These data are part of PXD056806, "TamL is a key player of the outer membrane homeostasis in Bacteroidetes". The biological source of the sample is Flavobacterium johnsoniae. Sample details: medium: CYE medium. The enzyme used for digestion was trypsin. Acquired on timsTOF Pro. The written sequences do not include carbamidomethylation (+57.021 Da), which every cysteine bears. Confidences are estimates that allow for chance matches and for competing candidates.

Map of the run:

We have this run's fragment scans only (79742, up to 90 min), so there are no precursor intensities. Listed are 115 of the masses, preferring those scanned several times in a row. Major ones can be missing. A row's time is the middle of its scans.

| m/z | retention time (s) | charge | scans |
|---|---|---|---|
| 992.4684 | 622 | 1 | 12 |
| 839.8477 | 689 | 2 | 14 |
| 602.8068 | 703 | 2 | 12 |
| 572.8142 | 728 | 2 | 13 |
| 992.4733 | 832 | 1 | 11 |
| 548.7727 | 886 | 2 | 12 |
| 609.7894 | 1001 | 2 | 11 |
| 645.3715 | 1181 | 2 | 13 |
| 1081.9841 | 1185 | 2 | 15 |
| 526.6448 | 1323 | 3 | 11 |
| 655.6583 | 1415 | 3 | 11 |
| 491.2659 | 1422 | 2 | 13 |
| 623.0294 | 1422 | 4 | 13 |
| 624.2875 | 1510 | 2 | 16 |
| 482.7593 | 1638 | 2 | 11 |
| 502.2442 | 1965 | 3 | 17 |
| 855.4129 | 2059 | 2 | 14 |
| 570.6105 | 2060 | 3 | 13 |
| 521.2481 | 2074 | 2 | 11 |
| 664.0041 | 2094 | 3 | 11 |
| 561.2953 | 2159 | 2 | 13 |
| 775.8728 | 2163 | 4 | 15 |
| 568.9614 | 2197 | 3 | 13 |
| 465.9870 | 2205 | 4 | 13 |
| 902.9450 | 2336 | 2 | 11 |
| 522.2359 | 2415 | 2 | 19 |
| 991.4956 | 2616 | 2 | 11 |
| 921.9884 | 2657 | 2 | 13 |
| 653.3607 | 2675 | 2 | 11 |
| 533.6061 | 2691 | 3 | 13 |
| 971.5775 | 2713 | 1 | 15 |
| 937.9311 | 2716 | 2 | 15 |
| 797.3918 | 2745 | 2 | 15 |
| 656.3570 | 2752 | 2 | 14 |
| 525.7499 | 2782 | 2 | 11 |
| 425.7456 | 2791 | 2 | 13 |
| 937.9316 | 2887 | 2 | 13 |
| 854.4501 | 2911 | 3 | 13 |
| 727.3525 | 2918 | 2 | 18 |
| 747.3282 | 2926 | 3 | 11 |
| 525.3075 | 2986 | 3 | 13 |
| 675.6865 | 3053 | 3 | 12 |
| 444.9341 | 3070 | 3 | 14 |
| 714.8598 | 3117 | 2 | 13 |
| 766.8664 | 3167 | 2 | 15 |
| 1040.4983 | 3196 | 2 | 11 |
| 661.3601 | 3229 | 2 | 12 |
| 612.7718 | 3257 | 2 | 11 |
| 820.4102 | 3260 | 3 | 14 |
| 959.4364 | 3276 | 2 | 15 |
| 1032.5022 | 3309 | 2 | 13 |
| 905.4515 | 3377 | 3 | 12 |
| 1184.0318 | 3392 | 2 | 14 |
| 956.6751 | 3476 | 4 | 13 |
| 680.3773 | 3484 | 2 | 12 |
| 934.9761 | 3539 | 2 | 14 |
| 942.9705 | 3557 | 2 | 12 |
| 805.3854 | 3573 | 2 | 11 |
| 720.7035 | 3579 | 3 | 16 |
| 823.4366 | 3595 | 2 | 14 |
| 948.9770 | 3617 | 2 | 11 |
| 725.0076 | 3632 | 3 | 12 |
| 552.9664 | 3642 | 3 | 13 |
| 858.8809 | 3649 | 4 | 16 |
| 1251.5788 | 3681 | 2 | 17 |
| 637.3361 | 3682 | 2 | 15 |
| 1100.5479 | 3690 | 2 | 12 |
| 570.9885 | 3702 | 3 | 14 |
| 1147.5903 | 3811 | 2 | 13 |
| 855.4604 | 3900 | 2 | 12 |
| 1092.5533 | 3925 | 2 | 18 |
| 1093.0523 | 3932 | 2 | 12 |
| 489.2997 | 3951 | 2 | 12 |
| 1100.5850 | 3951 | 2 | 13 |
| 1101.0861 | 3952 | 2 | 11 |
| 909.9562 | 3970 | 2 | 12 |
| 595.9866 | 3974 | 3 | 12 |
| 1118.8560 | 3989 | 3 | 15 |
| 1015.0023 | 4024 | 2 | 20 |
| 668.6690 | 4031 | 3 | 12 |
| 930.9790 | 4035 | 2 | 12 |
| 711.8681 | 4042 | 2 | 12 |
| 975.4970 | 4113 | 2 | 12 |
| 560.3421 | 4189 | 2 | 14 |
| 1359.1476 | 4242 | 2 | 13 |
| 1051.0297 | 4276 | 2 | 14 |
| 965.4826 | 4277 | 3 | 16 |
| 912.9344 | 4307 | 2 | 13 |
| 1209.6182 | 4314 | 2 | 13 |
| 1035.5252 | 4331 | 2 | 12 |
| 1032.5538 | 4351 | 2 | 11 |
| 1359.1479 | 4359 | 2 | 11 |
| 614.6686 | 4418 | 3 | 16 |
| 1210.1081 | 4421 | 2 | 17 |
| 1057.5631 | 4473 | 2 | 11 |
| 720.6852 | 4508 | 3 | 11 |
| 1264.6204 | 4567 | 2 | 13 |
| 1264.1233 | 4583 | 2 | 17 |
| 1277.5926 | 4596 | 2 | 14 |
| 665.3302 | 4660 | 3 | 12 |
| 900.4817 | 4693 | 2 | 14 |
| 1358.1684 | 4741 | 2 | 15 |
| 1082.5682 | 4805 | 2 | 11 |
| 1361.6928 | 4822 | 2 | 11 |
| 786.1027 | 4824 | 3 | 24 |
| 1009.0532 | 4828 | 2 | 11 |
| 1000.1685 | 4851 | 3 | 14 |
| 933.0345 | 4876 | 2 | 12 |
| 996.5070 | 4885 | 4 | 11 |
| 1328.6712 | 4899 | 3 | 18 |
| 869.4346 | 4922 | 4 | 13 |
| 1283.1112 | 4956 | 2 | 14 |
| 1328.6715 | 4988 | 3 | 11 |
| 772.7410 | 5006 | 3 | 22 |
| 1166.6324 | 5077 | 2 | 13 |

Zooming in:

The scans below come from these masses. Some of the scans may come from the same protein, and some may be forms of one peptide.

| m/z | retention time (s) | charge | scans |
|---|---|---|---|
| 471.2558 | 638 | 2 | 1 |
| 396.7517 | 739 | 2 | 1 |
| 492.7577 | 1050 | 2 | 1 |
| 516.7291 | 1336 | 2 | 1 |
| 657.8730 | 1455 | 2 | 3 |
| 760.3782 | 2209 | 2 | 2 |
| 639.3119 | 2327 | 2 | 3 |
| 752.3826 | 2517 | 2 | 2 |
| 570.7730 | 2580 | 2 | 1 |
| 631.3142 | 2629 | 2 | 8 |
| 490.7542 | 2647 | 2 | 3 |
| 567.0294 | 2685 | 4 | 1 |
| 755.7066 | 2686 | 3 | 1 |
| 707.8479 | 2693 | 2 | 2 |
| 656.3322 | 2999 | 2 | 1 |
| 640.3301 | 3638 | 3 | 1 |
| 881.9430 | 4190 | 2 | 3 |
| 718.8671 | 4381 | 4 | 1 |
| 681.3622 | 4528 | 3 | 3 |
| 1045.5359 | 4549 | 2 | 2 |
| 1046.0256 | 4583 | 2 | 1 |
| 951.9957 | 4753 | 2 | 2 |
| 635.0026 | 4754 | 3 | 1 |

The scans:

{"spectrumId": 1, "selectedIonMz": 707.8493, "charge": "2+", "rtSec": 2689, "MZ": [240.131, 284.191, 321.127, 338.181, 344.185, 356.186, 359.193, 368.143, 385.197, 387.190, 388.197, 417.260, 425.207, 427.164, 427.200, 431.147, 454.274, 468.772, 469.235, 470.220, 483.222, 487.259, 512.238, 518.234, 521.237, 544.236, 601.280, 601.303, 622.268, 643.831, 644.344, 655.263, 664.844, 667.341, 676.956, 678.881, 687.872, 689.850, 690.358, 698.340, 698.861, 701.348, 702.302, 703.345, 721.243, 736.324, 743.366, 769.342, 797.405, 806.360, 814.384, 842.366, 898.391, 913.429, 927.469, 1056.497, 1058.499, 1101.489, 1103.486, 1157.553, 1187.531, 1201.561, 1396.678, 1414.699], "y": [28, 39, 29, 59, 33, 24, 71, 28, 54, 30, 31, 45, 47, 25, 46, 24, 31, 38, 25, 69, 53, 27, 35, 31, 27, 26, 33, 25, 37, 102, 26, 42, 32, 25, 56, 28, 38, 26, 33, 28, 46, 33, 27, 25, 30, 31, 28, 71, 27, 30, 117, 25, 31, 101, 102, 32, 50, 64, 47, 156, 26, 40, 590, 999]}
Assignments: 338.181: y2+ +YR | 425.207: y3+ +S | 814.384: y6+ +NFQ | 927.469: y7+ +L | 1056.497: y8+ +E | 1157.553: y9+ +T | 359.193: b3+ +EKT | 240.131: b2-H2O+ | 470.220: b4-H2O+ | 698.340: b6-NH3+ | 1414.699: prec+
Sequences that fit:
#1 EKTELNFQSYR - 99%

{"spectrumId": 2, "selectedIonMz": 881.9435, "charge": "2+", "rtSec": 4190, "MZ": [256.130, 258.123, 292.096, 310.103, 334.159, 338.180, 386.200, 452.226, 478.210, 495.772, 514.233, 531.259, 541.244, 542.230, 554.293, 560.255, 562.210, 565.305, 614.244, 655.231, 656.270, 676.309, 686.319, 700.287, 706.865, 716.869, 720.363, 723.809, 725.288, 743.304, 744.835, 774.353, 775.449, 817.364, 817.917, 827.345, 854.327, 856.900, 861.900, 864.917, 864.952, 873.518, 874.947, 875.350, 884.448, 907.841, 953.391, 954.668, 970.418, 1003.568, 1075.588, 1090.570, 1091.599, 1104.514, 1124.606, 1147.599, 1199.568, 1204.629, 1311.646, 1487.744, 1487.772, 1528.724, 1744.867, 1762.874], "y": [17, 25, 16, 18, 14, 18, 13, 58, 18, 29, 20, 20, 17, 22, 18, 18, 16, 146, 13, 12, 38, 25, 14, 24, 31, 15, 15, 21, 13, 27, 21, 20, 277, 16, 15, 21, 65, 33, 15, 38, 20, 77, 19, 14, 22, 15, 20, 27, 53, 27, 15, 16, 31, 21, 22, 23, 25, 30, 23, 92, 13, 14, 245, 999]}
Assignments: 338.180: y2+ +YR | 452.226: y3+ +N | 565.305: y4+ +L | 775.449: y6+ +PI | 1003.568: y8+ +EV | 1090.570: y9+ +S | 1147.599: y10+ +G | 1204.629: y11+ +G | 1487.744: y14+ +GPE | 817.917: y15++ +F | 1311.646: b13+ | 706.865: y13-H2O++ | 258.123: b2-H2O+ | 541.244: b5-H2O+ | 542.230: b5-NH3+ | 656.270: b7-NH3+ | 743.304: b8-NH3+ | 970.418: b10-H2O+ | 1762.874: prec+
Sequences that fit:
#1 QFGPEGGSEVPILNYR - 99%

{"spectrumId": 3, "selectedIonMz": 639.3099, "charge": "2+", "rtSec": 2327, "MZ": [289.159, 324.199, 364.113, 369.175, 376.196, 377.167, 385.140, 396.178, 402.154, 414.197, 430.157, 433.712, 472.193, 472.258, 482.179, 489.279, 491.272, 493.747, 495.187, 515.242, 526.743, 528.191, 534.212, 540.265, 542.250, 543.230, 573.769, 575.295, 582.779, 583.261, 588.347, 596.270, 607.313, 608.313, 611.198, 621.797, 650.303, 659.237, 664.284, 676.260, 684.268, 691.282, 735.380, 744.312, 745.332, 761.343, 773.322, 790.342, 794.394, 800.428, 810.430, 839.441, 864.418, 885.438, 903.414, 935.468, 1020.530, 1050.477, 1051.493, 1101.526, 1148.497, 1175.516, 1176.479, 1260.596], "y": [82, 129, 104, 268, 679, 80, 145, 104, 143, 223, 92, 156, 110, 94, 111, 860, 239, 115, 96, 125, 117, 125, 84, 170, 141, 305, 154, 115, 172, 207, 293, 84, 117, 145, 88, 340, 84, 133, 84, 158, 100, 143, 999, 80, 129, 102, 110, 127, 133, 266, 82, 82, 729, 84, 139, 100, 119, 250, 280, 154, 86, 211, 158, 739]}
Assignments: 289.159: y2+ +NR | 376.196: y3+ +S | 489.279: y4+ +L | 588.347: y5+ +V | 735.380: y6+ +M[Oxidation] | 864.418: y7+ +E | 935.468: y8+ +A | 1050.477: y9+ +D | 582.779: y10++ +N | 414.197: b4+ | 543.230: b5+ +E | 472.258: y4-NH3+ | 800.428: y7-CH4SO+ | 573.769: y10-H2O++ | 515.242: a5+ | 607.313: prec-CH4SO++ | 430.157: int. NDAE
Sequences that fit:
#1 LNDAEM[Oxidation]VLSNR - 99%

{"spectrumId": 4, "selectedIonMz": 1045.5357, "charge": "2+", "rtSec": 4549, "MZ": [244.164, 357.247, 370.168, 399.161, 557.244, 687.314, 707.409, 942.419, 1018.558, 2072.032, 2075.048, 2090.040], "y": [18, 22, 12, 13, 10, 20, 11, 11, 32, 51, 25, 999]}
Assignments: 244.164: y2+ +PK | 357.247: y3+ +I | 1018.558: y9+ | 687.314: b7+
Sequences that fit:
#1 MGLNGVDNGTISFDNVVIPK - 60%
#2 another sequence or form - 40%

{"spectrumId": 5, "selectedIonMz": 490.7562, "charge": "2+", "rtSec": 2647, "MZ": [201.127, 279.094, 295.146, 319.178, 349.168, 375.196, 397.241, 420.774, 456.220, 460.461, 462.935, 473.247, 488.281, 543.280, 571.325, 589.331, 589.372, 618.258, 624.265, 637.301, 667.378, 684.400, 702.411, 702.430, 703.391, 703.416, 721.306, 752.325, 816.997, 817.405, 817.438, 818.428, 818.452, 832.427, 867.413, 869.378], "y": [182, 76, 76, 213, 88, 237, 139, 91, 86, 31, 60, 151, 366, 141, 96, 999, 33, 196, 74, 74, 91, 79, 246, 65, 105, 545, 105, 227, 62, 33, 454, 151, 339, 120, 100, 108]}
Assignments: 375.196: y3+ +AER | 488.281: y4+ +L | 589.331: y5+ +T | 702.411: y6+ +L | 817.438: y7+ +D | 279.094: b2+ +YD | 684.400: y6-H2O+
Sequences that fit:
#1 YDLTLAER - 99%

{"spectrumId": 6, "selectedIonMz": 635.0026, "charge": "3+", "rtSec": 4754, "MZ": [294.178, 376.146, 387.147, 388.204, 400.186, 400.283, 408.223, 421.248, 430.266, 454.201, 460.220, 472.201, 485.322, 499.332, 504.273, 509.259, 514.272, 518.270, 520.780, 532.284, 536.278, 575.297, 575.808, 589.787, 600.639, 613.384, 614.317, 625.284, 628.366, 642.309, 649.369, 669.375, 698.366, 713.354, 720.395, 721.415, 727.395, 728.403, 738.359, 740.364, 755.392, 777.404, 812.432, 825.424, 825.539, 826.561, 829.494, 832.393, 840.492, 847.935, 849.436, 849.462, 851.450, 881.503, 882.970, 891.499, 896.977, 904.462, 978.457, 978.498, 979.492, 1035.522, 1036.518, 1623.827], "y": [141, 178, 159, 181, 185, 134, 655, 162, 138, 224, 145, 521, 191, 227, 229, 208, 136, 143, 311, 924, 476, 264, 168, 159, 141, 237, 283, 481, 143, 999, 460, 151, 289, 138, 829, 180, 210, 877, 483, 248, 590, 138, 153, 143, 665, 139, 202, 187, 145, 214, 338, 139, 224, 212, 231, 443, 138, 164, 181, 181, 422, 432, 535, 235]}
Assignments: 294.178: y2+ +FK | 408.223: y3+ +N | 536.278: y4+ +Q | 649.369: y5+ +L | 720.395: y6+ +A | 849.436: y7+ +E | 978.498: y8+ +E | 1035.522: y9+ +G | 472.201: b4+ | 642.309: b6+ +LG | 755.392: b7+ +I | 518.270: y4-H2O+ | 509.259: y9-H2O++ | 454.201: b4-H2O+ | 625.284: b6-NH3+ | 738.359: b7-NH3+ | 851.450: b8-NH3+ | 1036.518: b10-H2O+ | 614.317: a6+ | 727.395: a7+ | 387.147: int. GEEA
Sequences that fit:
#1 LENDLGILGEEALQNFK - 99%

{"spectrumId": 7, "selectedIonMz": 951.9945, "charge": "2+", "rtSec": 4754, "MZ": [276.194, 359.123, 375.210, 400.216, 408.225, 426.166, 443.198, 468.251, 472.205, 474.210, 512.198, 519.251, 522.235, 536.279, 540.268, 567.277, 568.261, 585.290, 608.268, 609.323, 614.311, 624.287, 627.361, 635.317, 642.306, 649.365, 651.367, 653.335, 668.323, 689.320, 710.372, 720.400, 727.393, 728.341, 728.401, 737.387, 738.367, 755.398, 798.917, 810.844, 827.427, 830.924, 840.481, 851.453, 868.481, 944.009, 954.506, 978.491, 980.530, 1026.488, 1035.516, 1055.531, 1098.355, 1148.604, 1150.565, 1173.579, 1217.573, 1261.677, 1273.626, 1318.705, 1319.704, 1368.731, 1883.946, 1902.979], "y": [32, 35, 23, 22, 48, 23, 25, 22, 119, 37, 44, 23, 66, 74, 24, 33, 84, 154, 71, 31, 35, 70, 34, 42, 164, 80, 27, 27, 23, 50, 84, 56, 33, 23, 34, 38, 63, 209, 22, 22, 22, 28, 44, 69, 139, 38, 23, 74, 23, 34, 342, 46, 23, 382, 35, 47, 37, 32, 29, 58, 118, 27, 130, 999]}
The same neutral mass as scan 6, in a different charge state and at about the same time. The peaks in common include that scan's b6+, b7+, y3+, y4+, y5+, y6+, y8+ and y9+.
Assignments: 408.225: y3+ +NFK | 536.279: y4+ +Q | 649.365: y5+ +L | 720.400: y6+ +A | 978.491: y8+ +EE | 1035.516: y9+ +G | 1148.604: y10+ +L | 1261.677: y11+ +I | 1318.705: y12+ +G | 830.924: y15++ +NDL | 472.205: b4+ | 585.290: b5+ +L | 642.306: b6+ +G | 755.398: b7+ +I | 868.481: b8+ +L | 519.251: y4-NH3+ | 567.277: b5-H2O+ | 568.261: b5-NH3+ | 624.287: b6-H2O+ | 737.387: b7-H2O+ | 738.367: b7-NH3+ | 851.453: b8-NH3+ | 840.481: a8+ | 1902.979: prec+ | 359.123: int. END
Sequences that fit:
#1 LENDLGILGEEALQNFK - 99%

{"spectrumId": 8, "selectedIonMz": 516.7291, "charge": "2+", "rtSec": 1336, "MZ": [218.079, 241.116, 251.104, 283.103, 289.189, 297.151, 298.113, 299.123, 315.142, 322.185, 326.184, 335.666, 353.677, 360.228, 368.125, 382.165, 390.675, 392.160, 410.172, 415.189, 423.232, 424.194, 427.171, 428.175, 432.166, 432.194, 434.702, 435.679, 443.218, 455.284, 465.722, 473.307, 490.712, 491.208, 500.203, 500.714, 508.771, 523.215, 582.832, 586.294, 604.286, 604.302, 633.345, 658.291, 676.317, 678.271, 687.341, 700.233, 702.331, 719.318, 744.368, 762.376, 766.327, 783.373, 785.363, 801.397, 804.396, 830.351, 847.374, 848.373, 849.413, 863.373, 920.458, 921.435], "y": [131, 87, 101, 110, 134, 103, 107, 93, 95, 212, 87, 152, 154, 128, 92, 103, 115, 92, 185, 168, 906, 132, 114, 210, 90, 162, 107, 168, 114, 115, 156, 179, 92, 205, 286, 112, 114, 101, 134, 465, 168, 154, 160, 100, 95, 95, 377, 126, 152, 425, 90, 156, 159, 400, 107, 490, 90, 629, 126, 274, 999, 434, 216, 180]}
Assignments: none made
Sequences that fit: no confident match

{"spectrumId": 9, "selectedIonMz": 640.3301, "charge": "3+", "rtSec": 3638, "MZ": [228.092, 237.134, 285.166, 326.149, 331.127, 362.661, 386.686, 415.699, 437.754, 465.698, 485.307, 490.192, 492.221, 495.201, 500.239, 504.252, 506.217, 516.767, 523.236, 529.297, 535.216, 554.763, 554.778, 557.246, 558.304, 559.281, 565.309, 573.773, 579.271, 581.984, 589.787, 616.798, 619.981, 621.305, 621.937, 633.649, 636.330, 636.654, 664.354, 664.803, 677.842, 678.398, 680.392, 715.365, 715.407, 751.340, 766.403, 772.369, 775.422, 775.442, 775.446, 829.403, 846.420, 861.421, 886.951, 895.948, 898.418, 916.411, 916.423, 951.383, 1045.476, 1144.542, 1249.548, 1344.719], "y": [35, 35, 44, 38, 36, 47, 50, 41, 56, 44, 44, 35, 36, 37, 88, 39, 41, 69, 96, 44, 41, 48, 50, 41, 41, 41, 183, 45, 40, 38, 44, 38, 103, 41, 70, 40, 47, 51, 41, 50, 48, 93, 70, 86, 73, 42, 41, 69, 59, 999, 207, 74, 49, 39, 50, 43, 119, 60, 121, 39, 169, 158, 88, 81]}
Assignments: 565.309: y4+ | 678.398: y5+ +I | 775.446: y6+ +P | 437.754: y7++ +V | 285.166: b2+ +RQ | 715.365: b6+ | 772.369: b7+ +G | 386.686: b7++ | 829.403: b8+ +G | 916.423: b9+ +S | 1045.476: b10+ +E | 523.236: b10++ | 1144.542: b11+ +V | 621.305: b12++ +P | 677.842: b13++ +I | 898.418: b9-H2O+ | 331.127: int. EGGS
Sequences that fit:
#1 RQFGPEGGSEVPILNYR - 99%

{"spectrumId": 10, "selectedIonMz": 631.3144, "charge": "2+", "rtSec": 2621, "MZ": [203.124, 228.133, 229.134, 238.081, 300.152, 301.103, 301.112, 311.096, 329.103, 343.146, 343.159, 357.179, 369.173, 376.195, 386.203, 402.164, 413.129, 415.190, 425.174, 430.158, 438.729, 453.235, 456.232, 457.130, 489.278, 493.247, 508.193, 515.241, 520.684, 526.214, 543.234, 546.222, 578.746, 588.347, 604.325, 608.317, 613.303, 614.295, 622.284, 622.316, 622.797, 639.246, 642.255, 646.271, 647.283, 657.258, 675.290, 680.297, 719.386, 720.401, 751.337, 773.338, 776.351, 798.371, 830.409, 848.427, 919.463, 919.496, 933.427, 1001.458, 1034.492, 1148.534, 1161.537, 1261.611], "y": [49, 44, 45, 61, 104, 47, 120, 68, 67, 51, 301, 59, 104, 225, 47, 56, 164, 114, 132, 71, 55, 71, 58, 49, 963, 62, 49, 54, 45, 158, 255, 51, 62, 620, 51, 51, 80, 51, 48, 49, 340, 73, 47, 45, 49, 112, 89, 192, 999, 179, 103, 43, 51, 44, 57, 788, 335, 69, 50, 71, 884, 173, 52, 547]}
Compared with scan 3, this peptide measures about 15.99 Da lighter. Recurring here: that scan's b5+, y3+, y4+ and y5+. Shifted by that mass: that scan's y6+ to 719.386, y7+ to 848.427, y8+ to 919.463, y9+ to 1034.492.
Assignments: 376.195: y3+ +SNR | 489.278: y4+ +L | 588.347: y5+ +V | 719.386: y6+ +M | 848.427: y7+ +E | 919.463: y8+ +A | 1034.492: y9+ +D | 1148.534: y10+ +N | 228.133: b2+ +LN | 343.159: b3+ +D | 543.234: b5+ +AE | 773.338: b7+ +MV | 830.409: y7-H2O+ | 526.214: b5-NH3+ | 657.258: b6-NH3+ | 515.241: a5+ | 622.316: prec-H2O++ | 622.797: prec-NH3++ | 1261.611: prec+ | 301.112: int. NDA | 430.158: int. NDAE
Sequences that fit:
#1 LNDAEMVLSNR - 99%

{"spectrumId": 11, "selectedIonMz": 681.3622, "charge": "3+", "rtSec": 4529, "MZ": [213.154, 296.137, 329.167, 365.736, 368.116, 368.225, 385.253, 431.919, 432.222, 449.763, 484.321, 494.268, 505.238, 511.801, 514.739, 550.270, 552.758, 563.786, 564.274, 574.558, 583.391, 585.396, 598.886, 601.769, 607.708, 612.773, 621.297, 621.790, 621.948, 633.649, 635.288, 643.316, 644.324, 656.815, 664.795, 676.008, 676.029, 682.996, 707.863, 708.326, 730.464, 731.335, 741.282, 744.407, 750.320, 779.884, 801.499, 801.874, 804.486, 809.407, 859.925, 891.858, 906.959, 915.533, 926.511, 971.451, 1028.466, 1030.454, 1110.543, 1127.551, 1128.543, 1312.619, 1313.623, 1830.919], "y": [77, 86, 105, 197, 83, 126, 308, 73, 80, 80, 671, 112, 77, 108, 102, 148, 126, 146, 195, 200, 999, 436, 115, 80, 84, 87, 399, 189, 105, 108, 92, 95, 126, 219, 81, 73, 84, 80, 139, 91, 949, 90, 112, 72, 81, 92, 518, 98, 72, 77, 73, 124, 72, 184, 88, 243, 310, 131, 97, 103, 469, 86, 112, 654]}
Assignments: 385.253: y3+ +PLR | 484.321: y4+ +V | 583.391: y5+ +V | 730.464: y6+ +F | 365.736: y6++ | 801.499: y7+ +A | 915.533: y8+ +N | 971.451: b8+ | 1028.466: b9+ +G | 514.739: b9++ | 1127.551: b10+ +V | 564.274: b10++ | 621.297: b11++ +N | 1312.619: b12+ +A | 656.815: b12++ | 779.884: b14++ +FV | 368.225: y3-NH3+ | 449.763: y8-NH3++ | 906.959: y16-NH3++ | 612.773: b11-NH3++ | 432.222: int. VNAF | 1313.623: b12+ 13C
Sequences that fit:
#1 LVIDDHDYGVNAFVVPLR - 90%

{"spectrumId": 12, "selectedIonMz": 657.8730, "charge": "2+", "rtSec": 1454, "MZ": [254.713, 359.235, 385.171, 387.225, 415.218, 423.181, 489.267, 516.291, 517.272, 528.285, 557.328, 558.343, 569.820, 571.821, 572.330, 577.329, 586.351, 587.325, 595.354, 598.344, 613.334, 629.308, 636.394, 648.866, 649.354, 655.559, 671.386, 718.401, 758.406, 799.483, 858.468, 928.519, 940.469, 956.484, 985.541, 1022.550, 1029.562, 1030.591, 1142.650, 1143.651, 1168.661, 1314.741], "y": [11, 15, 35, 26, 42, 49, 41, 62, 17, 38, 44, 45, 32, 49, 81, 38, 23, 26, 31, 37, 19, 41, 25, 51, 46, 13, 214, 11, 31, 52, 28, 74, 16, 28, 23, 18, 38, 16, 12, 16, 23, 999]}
Assignments: 671.386: y6+ | 799.483: y7+ +K | 928.519: y8+ +E | 1029.562: y9+ +T | 1142.650: y10+ +I | 571.821: y10++ | 387.225: b4+ | 758.406: b7+ +EKN | 598.344: y11-H2O++ | 1022.550: b10-NH3+ | 648.866: prec-H2O++ | 649.354: prec-NH3++ | 1314.741: prec+ | 415.218: int. AITE | 1143.651: y10+ 13C
Sequences that fit:
#1 TAITEKNPIATR - 99%

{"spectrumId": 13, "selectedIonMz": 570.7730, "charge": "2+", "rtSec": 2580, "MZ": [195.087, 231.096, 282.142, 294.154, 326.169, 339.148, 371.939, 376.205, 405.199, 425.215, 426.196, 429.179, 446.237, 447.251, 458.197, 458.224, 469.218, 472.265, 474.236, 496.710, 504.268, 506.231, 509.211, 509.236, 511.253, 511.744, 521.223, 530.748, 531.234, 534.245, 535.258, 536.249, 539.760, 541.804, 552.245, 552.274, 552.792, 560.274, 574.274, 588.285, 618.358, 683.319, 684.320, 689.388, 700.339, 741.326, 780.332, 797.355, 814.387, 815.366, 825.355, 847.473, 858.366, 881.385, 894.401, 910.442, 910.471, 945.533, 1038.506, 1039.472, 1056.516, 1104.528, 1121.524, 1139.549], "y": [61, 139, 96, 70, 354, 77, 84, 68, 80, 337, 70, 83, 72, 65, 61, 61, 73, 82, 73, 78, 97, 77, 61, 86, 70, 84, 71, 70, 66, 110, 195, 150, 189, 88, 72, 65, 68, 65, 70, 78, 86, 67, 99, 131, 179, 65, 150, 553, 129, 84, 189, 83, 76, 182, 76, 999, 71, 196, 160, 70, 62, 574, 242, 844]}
Assignments: 425.215: y3+ +SYR | 700.339: y5+ +FQ | 797.355: y6+ +N[Ammonia-loss] | 910.442: y7+ +L | 1039.472: y8+ +E | 231.096: b2+ +TE | 535.258: y4-H2O+ | 536.249: y4-NH3+ | 683.319: y5-NH3+ | 780.332: y6-NH3+ | 326.169: b3-H2O+
Sequences that fit:
#1 TELN[Ammonia-loss]FQSYR - 60%
#2 TELNFQ[Ammonia-loss]SYR - 15%
#3 another sequence or form - 25%

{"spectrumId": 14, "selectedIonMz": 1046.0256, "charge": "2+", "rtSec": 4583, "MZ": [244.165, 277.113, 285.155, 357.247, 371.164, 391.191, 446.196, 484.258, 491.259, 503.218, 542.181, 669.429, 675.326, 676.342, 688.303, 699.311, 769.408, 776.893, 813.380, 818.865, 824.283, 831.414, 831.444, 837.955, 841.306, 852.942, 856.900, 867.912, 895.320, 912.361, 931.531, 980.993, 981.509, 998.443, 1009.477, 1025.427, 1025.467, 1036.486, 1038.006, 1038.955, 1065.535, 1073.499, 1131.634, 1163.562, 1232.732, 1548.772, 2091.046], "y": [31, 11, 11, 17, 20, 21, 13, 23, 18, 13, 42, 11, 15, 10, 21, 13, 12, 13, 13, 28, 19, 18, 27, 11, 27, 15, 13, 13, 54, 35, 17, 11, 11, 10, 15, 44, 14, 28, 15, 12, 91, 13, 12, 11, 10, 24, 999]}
Assignments: 244.165: y2+ +PK | 357.247: y3+ +I | 669.429: y6+ +NVV | 931.531: y8+ +FD | 1131.634: y10+ +IS | 837.955: y16++ | 688.303: b7+ | 1073.499: b11+ | 2091.046: prec+
Sequences that fit:
#1 MGLN[Deamidated]GVDNGTISFDNVVIPK - 75%
#2 MGLNGVDN[Deamidated]GTISFDNVVIPK - 5%
#3 another sequence or form - 20%

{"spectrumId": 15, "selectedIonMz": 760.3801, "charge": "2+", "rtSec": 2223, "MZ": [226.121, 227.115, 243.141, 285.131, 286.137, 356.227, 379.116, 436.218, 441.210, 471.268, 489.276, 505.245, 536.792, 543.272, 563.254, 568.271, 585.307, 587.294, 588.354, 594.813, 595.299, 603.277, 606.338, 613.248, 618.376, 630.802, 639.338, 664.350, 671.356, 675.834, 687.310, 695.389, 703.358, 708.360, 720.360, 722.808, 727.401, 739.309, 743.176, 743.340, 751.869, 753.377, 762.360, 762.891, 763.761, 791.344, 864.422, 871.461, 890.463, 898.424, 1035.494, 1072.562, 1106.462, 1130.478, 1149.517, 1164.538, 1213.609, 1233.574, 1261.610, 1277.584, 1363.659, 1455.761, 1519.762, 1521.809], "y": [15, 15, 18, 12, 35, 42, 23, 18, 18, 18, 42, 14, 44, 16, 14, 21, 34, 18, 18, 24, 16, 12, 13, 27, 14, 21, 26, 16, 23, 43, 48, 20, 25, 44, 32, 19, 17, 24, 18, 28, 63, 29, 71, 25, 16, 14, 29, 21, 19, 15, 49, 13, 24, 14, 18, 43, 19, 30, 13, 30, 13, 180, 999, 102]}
Against scan 3, the neutral mass is about 242.14 Da heavier. Recurring here: that scan's y4+, y5+ and y7+.
Assignments: 489.276: y4+ | 588.354: y5+ +V | 864.422: y7+ +EM[Oxidation] | 1164.538: y10+ +NDA | 703.358: y12++ +KL | 243.141: b2+ +NK | 356.227: b3+ +L | 585.307: b5+ +ND | 471.268: y4-H2O+ | 871.461: y8-CH4SO+ | 630.802: y11-NH3++ | 671.356: y12-CH4SO++ | 226.121: b2-NH3+ | 568.271: b5-NH3+ | 1213.609: b11-H2O+ | 751.869: prec-NH3++
Sequences that fit:
#1 NKLNDAEM[Oxidation]VLSNR - 90%

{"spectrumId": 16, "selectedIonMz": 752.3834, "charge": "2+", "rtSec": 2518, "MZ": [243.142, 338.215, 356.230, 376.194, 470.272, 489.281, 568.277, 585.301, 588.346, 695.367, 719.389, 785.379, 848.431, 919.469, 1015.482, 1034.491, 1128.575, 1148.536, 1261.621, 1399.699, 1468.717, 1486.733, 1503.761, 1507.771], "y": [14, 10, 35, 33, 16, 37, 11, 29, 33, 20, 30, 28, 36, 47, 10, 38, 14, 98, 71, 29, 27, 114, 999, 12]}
Compared with scan 15, this peptide measures about 15.99 Da lighter. Shared peaks include that scan's b2+, b3+, b5+, y4+ and y5+. Shifted by that mass, divided by the ion's charge: that scan's y7+ to 848.431, y10+ to 1148.536, y12++ to 695.367.
Assignments: 376.194: y3+ +SNR | 489.281: y4+ +L | 588.346: y5+ +V | 719.389: y6+ +M | 848.431: y7+ +E | 919.469: y8+ +A | 1034.491: y9+ +D | 1148.536: y10+ +N | 1261.621: y11+ +L | 695.367: y12++ +K | 243.142: b2+ +NK | 356.230: b3+ +L | 470.272: b4+ +N | 585.301: b5+ +D | 785.379: b7+ +AE | 1015.482: b9+ +MV | 1128.575: b10+ +L | 338.215: b3-H2O+ | 568.277: b5-NH3+ | 1503.761: prec+
Sequences that fit:
#1 NKLNDAEMVLSNR - 99%

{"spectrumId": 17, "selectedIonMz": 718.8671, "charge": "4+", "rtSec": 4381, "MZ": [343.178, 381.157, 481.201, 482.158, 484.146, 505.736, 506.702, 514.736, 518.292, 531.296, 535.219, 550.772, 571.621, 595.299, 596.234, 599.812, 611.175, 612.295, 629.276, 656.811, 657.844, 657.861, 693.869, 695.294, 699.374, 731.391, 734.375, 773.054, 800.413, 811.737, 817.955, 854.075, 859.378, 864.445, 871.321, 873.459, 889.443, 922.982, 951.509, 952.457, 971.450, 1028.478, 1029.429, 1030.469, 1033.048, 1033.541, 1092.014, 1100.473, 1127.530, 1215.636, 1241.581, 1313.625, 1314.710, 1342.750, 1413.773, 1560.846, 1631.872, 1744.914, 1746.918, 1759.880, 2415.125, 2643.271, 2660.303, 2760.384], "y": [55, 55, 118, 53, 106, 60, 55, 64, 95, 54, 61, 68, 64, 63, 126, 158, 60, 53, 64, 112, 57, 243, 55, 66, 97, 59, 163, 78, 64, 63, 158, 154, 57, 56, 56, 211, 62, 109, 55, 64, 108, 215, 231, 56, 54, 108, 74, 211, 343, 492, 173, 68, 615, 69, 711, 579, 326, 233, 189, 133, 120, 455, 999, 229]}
Against scan 11, the neutral mass is about 830.37 Da heavier. Shared peaks include that scan's b8+, b9+, b9++, b10+ and b12++. Moved by the same mass: scan 11's y3+ to 1215.636 (y11+ here), y4+ to 1314.710 (y12+ here), y5+ to 1413.773 (y13+ here), y6+ to 1560.846 (y14+ here), y7+ to 1631.872 (y15+ here).
Assignments: 518.292: y5+ | 734.375: y7+ +TD | 1215.636: y11+ | 1314.710: y12+ +V | 657.861: y12++ | 1413.773: y13+ +V | 1560.846: y14+ +F | 1631.872: y15+ +A | 873.459: y16++ +N | 922.982: y17++ +V | 951.509: y18++ +G | 1033.048: y19++ +Y | 773.054: y21+++ +HD | 2660.303: y24+ +IDD | 971.450: b8+ | 1028.478: b9+ +G | 514.736: b9++ | 1127.530: b10+ +V | 1241.581: b11+ +N | 656.811: b12++ +A | 599.812: y11-NH3++ | 864.445: y16-H2O++ | 2415.125: y22-NH3+ | 2643.271: y24-NH3+ | 505.736: b9-H2O++ | 612.295: b11-H2O++ | 1033.541: y19++ 13C
Sequences that fit:
#1 LVIDDHDYGVNAFVVPLRDTDGNTVK - 99%

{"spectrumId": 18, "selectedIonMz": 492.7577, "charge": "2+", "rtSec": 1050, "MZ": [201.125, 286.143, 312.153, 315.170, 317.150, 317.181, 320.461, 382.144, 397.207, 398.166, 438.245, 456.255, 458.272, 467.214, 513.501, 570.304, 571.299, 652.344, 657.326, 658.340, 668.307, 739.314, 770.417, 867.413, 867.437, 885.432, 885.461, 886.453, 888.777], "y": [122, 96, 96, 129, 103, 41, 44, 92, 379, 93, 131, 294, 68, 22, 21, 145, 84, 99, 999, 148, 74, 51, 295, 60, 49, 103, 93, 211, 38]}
Assignments: 456.255: y4+ | 570.304: y5+ +N | 657.326: y6+ +S | 770.417: y7+ +I | 885.432: y8+ +D | 438.245: y4-H2O+ | 867.437: y8-H2O+ | 397.207: b4-H2O+ | 201.125: int. IS
Sequences that fit:
#1 VDISNPPSR - 99%

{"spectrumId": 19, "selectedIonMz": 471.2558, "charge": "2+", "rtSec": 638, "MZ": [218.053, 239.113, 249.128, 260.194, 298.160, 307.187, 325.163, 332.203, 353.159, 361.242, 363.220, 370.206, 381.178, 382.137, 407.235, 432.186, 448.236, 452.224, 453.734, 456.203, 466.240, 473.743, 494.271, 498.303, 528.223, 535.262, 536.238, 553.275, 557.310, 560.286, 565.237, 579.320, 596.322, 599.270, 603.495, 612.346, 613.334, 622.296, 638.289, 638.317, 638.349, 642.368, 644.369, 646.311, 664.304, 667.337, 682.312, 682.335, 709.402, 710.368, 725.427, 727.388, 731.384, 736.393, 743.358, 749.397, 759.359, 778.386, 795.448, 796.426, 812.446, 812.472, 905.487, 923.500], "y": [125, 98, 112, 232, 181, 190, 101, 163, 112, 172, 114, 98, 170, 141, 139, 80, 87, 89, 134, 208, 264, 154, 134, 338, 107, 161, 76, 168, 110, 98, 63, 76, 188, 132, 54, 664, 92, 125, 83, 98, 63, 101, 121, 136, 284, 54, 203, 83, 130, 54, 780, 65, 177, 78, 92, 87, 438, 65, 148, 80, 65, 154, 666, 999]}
Assignments: 260.194: y2+ +LK | 361.242: y3+ +T | 498.303: y4+ +H | 612.346: y5+ +N | 725.427: y6+ +L | 363.220: y6++ | 812.472: y7+ +S | 682.312: b6+ | 298.160: y5-NH3++ | 795.448: y7-NH3+ | 664.304: b6-H2O+ | 778.386: b7-NH3+ | 452.224: int. SLNH | 466.240: int. LNHT
Sequences that fit:
#1 ESLNHTLK - 99%

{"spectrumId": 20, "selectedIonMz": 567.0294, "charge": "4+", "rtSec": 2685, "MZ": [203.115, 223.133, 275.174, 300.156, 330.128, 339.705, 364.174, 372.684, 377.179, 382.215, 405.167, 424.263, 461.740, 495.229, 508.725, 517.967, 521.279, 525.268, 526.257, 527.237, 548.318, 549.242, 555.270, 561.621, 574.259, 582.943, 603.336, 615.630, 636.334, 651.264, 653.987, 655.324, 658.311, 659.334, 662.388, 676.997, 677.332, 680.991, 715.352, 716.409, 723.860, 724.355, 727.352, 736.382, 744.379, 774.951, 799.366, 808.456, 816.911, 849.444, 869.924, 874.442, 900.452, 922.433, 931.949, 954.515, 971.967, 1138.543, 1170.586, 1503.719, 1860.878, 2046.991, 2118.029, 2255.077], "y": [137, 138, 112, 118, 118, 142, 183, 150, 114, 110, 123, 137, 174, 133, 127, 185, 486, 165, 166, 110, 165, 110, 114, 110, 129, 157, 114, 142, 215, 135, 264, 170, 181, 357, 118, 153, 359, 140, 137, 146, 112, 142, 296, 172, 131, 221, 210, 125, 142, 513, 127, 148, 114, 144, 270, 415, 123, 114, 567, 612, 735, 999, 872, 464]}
Assignments: 223.133: y3++ +NRR | 744.379: y6+ +PSD | 372.684: y6++ | 954.515: y8+ +PI | 521.279: y9++ +S | 1170.586: y10+ +E | 659.334: y11++ +F | 723.860: y12++ +E | 1503.719: y13+ +G | 582.943: y15+++ +DK | 1860.878: y16+ +N | 653.987: y17+++ +V | 2046.991: y18+ +S | 2118.029: y19+ +A | 727.352: y6-NH3+ | 364.174: y6-NH3++ | 715.352: y12-NH3++ | 922.433: y16-NH3++ | 971.967: y17-NH3++
Sequences that fit:
#1 FASVNDKGEFESPIPSDNRR - 99%

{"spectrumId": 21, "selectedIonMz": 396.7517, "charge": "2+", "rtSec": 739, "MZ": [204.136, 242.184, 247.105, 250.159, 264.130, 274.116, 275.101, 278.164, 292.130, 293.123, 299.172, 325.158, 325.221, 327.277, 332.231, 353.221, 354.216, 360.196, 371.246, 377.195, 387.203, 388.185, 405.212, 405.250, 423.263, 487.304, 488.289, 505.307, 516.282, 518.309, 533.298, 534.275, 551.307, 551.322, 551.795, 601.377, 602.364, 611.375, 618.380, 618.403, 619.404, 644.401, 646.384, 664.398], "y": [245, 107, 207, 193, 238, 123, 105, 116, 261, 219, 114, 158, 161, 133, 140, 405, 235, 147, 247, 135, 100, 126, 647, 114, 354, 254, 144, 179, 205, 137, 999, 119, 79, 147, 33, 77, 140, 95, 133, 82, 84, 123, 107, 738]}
Assignments: none made
Sequences that fit: no confident match

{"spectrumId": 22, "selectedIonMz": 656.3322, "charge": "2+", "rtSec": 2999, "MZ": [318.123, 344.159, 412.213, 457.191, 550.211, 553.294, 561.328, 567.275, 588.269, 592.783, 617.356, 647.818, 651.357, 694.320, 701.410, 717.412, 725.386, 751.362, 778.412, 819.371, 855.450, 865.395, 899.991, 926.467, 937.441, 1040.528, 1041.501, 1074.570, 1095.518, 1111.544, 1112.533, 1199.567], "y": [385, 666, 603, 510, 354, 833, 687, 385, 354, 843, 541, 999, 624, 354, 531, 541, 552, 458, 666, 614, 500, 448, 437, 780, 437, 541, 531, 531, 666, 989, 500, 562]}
Assignments: 561.328: y5+ | 926.467: y8+ +AMY | 1040.528: y9+ +N | 1111.544: y10+ +A | 588.269: b6+ | 647.818: prec-NH3++ | 344.159: int. SANA
Sequences that fit:
#1 ISANAMYVVTDK - 90%

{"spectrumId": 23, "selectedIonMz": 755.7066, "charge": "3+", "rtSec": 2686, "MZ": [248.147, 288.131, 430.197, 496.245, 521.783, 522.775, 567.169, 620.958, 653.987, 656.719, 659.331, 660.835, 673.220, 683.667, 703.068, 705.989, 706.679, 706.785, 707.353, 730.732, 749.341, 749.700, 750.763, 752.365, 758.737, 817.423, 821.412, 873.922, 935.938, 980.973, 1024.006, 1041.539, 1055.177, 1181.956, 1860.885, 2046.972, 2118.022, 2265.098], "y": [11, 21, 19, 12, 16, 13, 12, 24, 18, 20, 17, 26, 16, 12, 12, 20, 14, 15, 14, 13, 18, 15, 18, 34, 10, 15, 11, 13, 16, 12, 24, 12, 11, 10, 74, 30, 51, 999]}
The same neutral mass as scan 20, at another charge and at about the same time. The peaks in common include scan 20's y11++, y16+, y17+++, y18+ and y19+.
Assignments: 1041.539: y9+ | 659.331: y11++ +FE | 752.365: y13++ +GE | 873.922: y15++ +DK | 1860.885: y16+ +N | 653.987: y17+++ +V | 2046.972: y18+ +S | 1024.006: y18++ | 2118.022: y19+ +A | 706.679: y19+++ | 288.131: b3-H2O+ | 749.700: prec-H2O+++ | 2265.098: prec+
Sequences that fit:
#1 FASVNDKGEFESPIPSDNRR - 90%

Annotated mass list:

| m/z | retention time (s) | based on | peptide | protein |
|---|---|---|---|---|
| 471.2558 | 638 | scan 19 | ESLNHTLK | blaJOHN-1 |
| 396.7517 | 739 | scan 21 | unassigned | - |
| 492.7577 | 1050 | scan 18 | VDISNPPSR | acyl-CoA oxidase (A5FEF7) |
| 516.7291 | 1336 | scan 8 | unassigned | - |
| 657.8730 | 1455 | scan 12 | TAITEKNPIATR | acyl-CoA oxidase (A5FEF7) |
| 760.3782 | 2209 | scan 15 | NKLNDAEM[Oxidation]VLSNR | DUF4266 domain-containing protein (A0A1M5W903) |
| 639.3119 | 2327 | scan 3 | LNDAEM[Oxidation]VLSNR | DUF4266 domain-containing protein (A0A1M5W903) |
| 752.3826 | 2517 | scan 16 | NKLNDAEMVLSNR | DUF4266 domain-containing protein (A0A1M5W903) |
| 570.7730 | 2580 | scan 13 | TELN[Ammonia-loss]FQSYR (uncertain) | DUF4266 domain-containing protein (A0A1M5W903), if the peptide is right |
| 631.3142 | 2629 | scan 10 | LNDAEMVLSNR | DUF4266 domain-containing protein (A0A1M5W903) |
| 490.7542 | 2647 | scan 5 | YDLTLAER | Thioredoxin-related protein (A0A1M5V0N9) |
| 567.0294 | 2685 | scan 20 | FASVNDKGEFESPIPSDNRR | acyl-CoA oxidase (A5FEF7) |
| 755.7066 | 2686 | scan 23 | FASVNDKGEFESPIPSDNRR | acyl-CoA oxidase (A5FEF7) |
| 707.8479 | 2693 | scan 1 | EKTELNFQSYR | DUF4266 domain-containing protein (A0A1M5W903) |
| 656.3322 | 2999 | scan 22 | ISANAMYVVTDK | blaJOHN-1 |
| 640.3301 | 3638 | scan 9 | RQFGPEGGSEVPILNYR | acyl-CoA oxidase (A5FEF7) |
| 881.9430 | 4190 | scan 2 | QFGPEGGSEVPILNYR | acyl-CoA oxidase (A5FEF7) |
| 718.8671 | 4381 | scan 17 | LVIDDHDYGVNAFVVPLRDTDGNTVK | acyl-CoA oxidase (A5FEF7) |
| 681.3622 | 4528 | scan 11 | LVIDDHDYGVNAFVVPLR | acyl-CoA oxidase (A5FEF7) |
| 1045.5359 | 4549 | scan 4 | MGLNGVDNGTISFDNVVIPK (uncertain) | acyl-CoA oxidase (A5FEF7), if the peptide is right |
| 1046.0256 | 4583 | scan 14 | MGLN[Deamidated]GVDNGTISFDNVVIPK (uncertain) | acyl-CoA oxidase (A5FEF7), if the peptide is right |
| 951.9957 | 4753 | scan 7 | LENDLGILGEEALQNFK | acyl-CoA oxidase (A5FEF7) |
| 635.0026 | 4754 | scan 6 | LENDLGILGEEALQNFK | acyl-CoA oxidase (A5FEF7) |

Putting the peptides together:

- Scans 1, 3, 10, 15 and 16: 3 peptides of DUF4266 domain-containing protein (SAMN05444388_1259, A0A1M5W903). These scans cover residues 29-41 and 44-54 of its 72 residues. Scan 13 may belong here too.
- Scans 2, 6, 7, 9, 11, 12, 17, 18, 20 and 23: 8 peptides of acyl-CoA oxidase (Fjoh_3394, A5FEF7). These scans cover residues 52-60, 107-123, 324-349, 386-405, 443-459 and 588-599 of its 752 residues. Scans 4 and 14 may belong here too.
- Scans 19 and 22: 2 peptides of beta-lactamase (blaJOHN-1, Q8RMB8). These scans cover residues 49-60 and 227-234 of its 248 residues.